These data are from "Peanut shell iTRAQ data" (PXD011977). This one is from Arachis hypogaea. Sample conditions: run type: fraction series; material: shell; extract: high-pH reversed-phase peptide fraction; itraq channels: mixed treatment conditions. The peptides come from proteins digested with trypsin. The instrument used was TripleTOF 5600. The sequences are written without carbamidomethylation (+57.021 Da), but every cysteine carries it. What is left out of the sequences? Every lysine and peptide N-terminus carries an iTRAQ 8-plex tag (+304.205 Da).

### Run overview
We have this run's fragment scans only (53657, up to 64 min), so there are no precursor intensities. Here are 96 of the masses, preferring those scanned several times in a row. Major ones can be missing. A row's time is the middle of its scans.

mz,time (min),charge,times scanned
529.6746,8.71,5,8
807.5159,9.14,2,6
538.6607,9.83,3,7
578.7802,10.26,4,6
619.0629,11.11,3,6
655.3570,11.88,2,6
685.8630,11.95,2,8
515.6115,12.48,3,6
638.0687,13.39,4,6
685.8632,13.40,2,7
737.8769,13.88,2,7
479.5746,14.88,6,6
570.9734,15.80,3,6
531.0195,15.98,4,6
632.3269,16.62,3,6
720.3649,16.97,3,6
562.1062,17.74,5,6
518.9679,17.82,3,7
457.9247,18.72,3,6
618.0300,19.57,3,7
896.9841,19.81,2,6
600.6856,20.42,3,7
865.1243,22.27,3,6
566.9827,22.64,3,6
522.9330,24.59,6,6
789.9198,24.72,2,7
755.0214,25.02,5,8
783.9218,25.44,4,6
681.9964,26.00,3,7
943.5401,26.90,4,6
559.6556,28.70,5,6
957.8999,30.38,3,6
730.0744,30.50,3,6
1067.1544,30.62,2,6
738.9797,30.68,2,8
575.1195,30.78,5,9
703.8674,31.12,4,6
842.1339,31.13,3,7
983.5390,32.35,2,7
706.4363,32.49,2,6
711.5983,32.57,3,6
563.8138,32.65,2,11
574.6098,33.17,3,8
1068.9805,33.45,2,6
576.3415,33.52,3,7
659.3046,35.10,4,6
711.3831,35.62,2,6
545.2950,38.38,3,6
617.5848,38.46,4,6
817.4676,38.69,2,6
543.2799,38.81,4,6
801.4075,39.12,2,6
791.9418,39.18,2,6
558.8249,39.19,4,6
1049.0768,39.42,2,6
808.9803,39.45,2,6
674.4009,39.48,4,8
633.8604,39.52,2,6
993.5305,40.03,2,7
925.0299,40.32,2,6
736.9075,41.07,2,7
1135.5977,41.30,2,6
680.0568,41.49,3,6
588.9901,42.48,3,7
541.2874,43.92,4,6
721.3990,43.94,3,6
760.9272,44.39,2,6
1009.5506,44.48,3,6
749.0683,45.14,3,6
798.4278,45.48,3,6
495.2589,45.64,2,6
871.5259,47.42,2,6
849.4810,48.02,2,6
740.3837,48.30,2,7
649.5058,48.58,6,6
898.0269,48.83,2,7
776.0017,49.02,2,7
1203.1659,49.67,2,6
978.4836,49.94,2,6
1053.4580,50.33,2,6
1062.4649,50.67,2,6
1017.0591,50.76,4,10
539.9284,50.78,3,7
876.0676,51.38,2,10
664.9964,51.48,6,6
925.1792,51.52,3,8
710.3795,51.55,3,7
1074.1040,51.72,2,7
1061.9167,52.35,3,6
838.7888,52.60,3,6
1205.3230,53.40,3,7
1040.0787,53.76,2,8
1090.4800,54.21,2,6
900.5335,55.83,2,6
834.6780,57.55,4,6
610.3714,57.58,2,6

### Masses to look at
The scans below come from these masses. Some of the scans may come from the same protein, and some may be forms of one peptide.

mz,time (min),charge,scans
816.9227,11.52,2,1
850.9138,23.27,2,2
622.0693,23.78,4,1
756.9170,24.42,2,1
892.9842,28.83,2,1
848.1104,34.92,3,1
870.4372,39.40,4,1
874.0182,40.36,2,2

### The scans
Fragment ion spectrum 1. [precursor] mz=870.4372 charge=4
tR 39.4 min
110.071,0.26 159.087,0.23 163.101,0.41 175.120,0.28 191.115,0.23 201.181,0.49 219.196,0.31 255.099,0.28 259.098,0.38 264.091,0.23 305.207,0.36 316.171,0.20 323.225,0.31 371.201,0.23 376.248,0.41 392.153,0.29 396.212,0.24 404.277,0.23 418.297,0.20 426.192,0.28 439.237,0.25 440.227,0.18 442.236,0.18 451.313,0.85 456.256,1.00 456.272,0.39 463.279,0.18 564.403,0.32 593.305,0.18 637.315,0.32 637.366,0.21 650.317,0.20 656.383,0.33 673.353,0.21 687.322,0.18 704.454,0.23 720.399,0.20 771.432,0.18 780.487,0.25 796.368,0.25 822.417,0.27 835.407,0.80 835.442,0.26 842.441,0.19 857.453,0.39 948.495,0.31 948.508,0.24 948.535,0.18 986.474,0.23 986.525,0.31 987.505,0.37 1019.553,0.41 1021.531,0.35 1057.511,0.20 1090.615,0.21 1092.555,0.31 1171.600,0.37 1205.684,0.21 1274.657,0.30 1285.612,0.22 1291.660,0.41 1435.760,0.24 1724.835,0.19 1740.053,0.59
Rank 1: ASWADLAANSAAEVAGSGTSAN[+0.9840]NAGASNSLPPSR picked at isotope +1
Match confidence: 0.35
Runners-up: ASWADLAANSAAEVAGSGTSANN[+0.9840]AGASNSLPPSR picked at isotope +1, 0.30; ASWADLAANSAAEVAGSGTSANNAGASNSLPPSR picked at isotope +2, 0.20; ASWADLAANSAAEVAGSGTSANNAGASN[+0.9840]SLPPSR picked at isotope +1, 0.05
Deamidation and a 13C precursor both add about 1 Da.
Protein: RNA helicase (Ahy_A04g021429, A0A445DKD8)
Fragment matches, assuming the first: 175.120 y1; 456.256 y4; 656.383 y6; 857.453 y8; 1285.612 y13; 376.248 b1; 463.279 b2; 720.399 b4; 948.508 b6; 1019.553 b7; 1291.660 b10; 439.237 y4-NH3; 1274.657 b10-NH3

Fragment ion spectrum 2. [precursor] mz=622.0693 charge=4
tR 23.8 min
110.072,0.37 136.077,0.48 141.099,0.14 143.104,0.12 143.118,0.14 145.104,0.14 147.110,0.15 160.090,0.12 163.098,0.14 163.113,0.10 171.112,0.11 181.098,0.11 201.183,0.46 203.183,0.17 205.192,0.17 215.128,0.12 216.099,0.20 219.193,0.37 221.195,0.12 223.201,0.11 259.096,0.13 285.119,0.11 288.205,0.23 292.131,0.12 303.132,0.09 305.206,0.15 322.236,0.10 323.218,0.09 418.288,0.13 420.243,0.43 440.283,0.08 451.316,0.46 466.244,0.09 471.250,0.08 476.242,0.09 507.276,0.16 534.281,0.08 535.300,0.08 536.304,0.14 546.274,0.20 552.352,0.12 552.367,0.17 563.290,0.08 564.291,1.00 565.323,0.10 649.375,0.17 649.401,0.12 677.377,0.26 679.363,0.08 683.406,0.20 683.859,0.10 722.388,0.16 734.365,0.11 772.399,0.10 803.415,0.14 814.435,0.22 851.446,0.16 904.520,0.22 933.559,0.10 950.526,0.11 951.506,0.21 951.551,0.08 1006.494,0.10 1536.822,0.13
Rank 1: DSGIGSQGITNSIHMMTK
Match confidence: 0.99
Runners-up: none
Protein: NADP-dependent glyceraldehyde-3-phosphate dehydrogenase (Ahy_A06g030536, A0A445CWK8)
Fragment matches: 451.316 y1; 552.367 y2; 683.406 y3; 814.435 y4; 951.506 y5; 683.859 y9^2+; 1536.822 y11; 420.243 b1; 507.276 b2; 564.291 b3; 677.377 b4; 1006.494 b8; 546.274 b3-H2O; 803.415 b6-H2O; 536.304 a3; 285.119 TNS-H2O internal; 303.132 TNS internal; 110.072 immonium H

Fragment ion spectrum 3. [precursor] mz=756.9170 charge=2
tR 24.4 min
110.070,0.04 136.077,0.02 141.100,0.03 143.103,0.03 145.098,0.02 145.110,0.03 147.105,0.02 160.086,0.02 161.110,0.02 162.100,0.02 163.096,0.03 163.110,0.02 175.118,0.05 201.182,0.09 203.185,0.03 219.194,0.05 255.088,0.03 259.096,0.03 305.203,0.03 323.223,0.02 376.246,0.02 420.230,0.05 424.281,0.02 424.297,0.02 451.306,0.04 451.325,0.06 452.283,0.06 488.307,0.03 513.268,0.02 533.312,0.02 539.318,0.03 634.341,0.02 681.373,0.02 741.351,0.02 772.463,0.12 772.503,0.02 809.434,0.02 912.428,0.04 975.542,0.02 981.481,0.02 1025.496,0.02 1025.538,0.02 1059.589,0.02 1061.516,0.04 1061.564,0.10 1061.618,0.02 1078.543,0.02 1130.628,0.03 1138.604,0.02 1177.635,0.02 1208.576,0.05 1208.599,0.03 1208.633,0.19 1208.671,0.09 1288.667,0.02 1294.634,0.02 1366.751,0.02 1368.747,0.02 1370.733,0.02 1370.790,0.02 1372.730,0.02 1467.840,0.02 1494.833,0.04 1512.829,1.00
Rank 1: FSSDGNILLSR
Match confidence: 0.90
Runners-up: none
Protein: Uncharacterized protein (Ahy_A06g027808, A0A445CPV6)
Fragment matches: 175.118 y1; 772.463 y7; 1061.564 y10; 452.283 b1; 539.318 b2; 912.428 b6; 1025.538 b7; 1138.604 b8; 424.281 a1; 1512.829 prec

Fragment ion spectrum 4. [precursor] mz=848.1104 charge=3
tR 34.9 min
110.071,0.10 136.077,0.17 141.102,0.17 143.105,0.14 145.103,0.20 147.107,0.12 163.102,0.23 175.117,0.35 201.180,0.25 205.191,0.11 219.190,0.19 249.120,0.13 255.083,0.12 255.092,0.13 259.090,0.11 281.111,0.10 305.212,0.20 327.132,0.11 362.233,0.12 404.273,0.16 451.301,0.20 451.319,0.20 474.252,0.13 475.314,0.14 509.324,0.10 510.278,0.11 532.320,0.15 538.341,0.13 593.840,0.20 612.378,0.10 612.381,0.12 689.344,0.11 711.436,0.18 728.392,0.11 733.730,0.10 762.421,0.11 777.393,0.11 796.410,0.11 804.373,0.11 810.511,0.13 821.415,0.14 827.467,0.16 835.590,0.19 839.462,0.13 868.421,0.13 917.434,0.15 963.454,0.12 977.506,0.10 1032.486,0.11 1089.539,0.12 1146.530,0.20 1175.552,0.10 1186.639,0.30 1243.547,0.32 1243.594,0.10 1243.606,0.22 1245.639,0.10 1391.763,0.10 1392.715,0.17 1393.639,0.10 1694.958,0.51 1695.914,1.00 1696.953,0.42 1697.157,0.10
Rank 1: VAHVVNFDLPNDIDDYVHR
Match confidence: 0.99
Runners-up: none
Protein: RNA helicase (Ahy_A04g021429, A0A445DKD8)
Fragment matches: 175.117 y1; 689.344 y5; 804.373 y6; 917.434 y7; 1032.486 y8; 1146.530 y9; 1243.547 y10; 404.273 b1; 475.314 b2; 612.378 b3; 711.436 b4; 810.511 b5; 1186.639 b8; 593.840 b8^2+; 110.071 immonium H; 136.077 immonium Y; 305.212 intact tag

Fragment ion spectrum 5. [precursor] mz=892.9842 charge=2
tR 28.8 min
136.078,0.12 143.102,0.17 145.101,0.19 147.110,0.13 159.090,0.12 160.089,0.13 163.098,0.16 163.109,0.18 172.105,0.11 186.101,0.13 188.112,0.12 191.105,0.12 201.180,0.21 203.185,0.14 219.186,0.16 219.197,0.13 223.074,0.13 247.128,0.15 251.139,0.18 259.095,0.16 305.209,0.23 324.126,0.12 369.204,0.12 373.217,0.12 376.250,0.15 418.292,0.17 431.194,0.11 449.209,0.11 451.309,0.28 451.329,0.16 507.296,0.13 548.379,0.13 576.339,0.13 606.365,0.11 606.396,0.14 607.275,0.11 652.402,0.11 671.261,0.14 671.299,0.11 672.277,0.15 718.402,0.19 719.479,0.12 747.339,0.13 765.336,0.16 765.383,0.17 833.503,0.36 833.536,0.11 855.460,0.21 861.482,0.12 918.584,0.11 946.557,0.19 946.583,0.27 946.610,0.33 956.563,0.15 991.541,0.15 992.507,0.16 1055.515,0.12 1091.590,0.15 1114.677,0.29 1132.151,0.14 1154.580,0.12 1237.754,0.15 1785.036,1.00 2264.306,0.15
Rank 1: TTVINLPAPSYTM[+15.9949]G
Match confidence: 0.90
Runners-up: none
Protein: NADP-dependent glyceraldehyde-3-phosphate dehydrogenase (Ahy_A06g030536, A0A445CWK8)
Fragment matches: 223.074 y2; 324.126 y3; 671.261 y6; 606.365 b3; 833.503 b5; 946.583 b6; 1114.677 b8; 918.584 a6; 136.078 immonium Y; 305.209 intact tag

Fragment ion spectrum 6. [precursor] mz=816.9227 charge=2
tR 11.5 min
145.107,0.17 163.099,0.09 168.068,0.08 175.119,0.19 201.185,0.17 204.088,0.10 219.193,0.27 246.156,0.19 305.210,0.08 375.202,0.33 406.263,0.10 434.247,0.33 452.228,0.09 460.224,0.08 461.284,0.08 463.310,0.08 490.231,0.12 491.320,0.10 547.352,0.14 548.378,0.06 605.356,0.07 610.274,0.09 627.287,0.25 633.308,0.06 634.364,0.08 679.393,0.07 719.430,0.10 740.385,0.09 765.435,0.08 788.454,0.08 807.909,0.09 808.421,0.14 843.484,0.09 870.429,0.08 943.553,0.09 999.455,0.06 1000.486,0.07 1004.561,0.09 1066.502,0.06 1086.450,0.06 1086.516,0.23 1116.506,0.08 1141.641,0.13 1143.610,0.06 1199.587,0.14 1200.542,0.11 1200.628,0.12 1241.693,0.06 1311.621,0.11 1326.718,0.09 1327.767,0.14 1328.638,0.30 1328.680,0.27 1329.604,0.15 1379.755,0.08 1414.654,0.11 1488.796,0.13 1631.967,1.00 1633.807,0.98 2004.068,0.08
Rank 1: ELSMQIHDEAR
Match confidence: 0.99
Runners-up: none
Protein: RNA helicase (Ahy_A04g021429, A0A445DKD8)
Fragment matches: 175.119 y1; 246.156 y2; 375.202 y3; 490.231 y4; 627.287 y5; 999.455 y8; 1086.516 y9; 1199.587 y10; 434.247 b1; 634.364 b3; 1143.610 b7; 406.263 a1; 807.909 prec-H2O^2+; 808.421 prec-NH3^2+; 460.224 LSMQ internal

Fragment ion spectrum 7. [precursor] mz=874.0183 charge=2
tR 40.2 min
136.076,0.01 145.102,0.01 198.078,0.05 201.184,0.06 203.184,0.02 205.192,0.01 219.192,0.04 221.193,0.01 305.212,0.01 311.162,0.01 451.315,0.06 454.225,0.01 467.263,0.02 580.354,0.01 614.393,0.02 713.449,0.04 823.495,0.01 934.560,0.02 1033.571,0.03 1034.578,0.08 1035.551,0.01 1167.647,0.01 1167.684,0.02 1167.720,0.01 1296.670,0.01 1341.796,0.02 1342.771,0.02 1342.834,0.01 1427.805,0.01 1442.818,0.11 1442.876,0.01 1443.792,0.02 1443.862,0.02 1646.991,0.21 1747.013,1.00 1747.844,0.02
Rank 1: HSALGYTVYK
Match confidence: 0.90
Runners-up: none
Protein: Protein FAR1-RELATED SEQUENCE (Ahy_B03g064301, A0A444ZZB7)
Fragment matches: 451.315 y1; 614.393 y2; 713.449 y3; 467.263 b6^2+; 1034.578 b7; 1296.670 b9; 1747.013 prec; 136.076 immonium Y; 305.212 intact tag

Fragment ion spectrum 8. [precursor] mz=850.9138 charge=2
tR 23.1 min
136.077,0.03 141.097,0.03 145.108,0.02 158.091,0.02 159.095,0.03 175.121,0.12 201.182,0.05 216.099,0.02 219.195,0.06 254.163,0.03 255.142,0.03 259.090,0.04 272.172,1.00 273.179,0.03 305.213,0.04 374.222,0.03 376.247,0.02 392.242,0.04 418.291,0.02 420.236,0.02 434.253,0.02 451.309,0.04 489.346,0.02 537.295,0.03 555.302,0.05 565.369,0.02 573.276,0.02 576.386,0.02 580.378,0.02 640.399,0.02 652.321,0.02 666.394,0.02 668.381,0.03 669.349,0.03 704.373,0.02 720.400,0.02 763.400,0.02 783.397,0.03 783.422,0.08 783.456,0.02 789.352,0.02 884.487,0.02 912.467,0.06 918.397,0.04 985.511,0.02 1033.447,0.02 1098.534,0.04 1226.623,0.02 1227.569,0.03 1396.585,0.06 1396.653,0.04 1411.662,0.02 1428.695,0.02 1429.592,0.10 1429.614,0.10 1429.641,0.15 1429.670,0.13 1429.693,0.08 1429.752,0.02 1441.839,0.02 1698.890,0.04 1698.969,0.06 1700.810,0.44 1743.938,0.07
Rank 1: SYLDEWESDPR
Match confidence: 0.99
Runners-up: none
Protein: 3-hydroxyisobutyryl-CoA hydrolase (Ahy_A03g014327, A0A445DXE5)
Fragment matches: 175.121 y1; 272.172 y2; 789.352 y6; 918.397 y7; 392.242 b1; 555.302 b2; 668.381 b3; 783.422 b4; 912.467 b5; 1098.534 b6; 1227.569 b7; 1429.641 b9; 158.091 y1-NH3; 254.163 y2-H2O; 255.142 y2-NH3; 537.295 b2-H2O; 640.399 a3; 1700.810 prec; 136.077 immonium Y; 305.213 intact tag

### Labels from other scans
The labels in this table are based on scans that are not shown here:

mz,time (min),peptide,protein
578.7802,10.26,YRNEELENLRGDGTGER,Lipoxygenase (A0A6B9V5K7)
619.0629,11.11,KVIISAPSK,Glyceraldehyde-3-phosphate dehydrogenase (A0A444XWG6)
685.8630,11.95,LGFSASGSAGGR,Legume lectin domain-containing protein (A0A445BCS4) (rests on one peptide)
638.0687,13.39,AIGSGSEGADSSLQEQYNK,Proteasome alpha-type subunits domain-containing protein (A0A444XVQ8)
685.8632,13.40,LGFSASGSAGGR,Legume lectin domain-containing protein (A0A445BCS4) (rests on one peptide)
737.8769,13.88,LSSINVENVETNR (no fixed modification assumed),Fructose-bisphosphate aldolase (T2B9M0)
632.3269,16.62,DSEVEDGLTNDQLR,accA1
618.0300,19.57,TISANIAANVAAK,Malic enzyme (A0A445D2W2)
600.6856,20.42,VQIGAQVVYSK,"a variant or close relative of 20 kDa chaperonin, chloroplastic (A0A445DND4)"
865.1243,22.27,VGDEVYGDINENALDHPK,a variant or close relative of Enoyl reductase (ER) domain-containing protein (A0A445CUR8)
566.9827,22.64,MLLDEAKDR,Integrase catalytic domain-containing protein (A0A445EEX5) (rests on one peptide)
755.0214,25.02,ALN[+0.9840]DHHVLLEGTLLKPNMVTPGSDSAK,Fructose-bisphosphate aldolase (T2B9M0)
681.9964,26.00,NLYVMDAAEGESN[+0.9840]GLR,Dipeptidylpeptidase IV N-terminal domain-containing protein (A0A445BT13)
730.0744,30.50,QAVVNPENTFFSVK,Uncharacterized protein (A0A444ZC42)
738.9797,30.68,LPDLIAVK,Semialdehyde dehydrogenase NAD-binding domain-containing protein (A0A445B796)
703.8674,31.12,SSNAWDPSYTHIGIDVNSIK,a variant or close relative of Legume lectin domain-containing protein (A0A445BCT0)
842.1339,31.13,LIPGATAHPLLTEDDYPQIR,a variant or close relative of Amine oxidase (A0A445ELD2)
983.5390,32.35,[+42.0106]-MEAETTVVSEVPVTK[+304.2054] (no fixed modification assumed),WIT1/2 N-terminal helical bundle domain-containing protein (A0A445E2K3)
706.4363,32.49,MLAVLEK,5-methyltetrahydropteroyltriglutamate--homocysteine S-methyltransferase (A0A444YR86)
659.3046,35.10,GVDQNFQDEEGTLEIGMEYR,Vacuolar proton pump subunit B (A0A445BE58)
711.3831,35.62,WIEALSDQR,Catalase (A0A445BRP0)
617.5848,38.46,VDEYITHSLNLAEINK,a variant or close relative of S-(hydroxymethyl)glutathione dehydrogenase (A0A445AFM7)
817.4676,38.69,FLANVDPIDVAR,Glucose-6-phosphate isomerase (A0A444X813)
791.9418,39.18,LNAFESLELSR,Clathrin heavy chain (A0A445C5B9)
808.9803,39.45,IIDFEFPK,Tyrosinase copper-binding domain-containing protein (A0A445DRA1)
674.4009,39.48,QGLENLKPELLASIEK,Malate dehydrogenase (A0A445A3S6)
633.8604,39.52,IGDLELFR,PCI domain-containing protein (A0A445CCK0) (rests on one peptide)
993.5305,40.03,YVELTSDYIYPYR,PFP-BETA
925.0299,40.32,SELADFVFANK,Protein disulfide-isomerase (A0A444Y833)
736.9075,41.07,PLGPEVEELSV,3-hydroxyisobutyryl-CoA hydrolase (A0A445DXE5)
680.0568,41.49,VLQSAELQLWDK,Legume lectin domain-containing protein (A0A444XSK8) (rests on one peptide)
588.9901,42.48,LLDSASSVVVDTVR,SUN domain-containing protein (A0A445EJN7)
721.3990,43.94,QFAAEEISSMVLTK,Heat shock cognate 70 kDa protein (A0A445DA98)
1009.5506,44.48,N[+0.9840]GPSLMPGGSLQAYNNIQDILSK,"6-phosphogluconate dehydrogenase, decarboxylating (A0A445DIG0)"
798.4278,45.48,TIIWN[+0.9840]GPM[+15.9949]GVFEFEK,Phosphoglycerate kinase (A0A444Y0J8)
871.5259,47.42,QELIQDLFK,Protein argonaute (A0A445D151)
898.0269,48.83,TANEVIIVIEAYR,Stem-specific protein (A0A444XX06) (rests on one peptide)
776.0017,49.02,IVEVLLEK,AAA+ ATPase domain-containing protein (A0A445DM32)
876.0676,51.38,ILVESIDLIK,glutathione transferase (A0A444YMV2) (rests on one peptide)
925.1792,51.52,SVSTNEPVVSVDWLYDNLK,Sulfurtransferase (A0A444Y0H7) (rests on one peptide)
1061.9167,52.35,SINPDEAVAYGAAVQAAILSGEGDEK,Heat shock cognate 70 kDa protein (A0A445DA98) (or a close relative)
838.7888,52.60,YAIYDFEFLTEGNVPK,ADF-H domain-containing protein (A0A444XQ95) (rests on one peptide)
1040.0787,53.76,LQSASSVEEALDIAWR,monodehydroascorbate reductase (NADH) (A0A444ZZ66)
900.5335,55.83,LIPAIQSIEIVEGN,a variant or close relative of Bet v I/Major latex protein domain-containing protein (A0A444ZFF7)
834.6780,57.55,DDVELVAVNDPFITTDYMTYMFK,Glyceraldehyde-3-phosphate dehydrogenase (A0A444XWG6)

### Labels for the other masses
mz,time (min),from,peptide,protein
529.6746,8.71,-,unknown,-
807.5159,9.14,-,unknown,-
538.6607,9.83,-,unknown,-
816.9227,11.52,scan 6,ELSMQIHDEAR,RNA helicase (A0A445DKD8)
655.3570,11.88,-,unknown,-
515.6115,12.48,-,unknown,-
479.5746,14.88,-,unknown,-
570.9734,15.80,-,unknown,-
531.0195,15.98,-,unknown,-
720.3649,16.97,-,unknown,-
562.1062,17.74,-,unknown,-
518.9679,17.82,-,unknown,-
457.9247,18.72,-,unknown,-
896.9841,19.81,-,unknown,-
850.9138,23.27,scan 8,SYLDEWESDPR,3-hydroxyisobutyryl-CoA hydrolase (A0A445DXE5)
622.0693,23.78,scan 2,DSGIGSQGITNSIHMMTK,NADP-dependent glyceraldehyde-3-phosphate dehydrogenase (A0A445CWK8)
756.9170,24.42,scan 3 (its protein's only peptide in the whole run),FSSDGNILLSR,Uncharacterized protein (A0A445CPV6) (rests on one peptide)
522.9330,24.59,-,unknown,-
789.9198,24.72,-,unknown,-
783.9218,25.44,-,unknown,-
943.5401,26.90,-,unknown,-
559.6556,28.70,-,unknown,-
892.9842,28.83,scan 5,TTVINLPAPSYTM[+15.9949]G,NADP-dependent glyceraldehyde-3-phosphate dehydrogenase (A0A445CWK8)
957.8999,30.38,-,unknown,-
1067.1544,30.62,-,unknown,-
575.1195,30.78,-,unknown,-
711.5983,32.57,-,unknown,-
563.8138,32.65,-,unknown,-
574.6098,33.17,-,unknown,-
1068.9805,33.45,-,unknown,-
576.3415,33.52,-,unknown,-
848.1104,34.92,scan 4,VAHVVNFDLPNDIDDYVHR,RNA helicase (A0A445DKD8)
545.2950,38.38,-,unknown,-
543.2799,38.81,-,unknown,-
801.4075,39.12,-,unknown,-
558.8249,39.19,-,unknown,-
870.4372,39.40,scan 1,ASWADLAANSAAEVAGSGTSAN[+0.9840]NAGASNSLPPSR picked at isotope +1 (uncertain),RNA helicase (A0A445DKD8)
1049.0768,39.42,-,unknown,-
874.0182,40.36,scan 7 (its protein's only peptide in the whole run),HSALGYTVYK,Protein FAR1-RELATED SEQUENCE (A0A444ZZB7) (rests on one peptide)
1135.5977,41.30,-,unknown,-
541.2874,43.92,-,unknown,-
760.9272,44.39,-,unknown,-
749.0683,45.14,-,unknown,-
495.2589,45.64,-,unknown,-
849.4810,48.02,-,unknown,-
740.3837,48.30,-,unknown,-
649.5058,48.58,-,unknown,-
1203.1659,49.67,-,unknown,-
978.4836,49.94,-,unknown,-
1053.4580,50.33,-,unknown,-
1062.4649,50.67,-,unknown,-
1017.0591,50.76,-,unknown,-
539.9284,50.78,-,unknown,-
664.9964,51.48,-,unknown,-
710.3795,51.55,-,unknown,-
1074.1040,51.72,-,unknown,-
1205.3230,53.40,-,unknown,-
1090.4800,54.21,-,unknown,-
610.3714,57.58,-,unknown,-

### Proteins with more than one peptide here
- Scans 1, 4 and 6: 3 peptides of RNA helicase (Ahy_A04g021429, A0A445DKD8). These scans cover residues 3-36, 241-251 and 480-498 of its 605 residues.
- Scans 2 and 5: 2 peptides of NADP-dependent glyceraldehyde-3-phosphate dehydrogenase (Ahy_A06g030536, A0A445CWK8). These scans cover residues 463-480 and 483-496 of its 496 residues.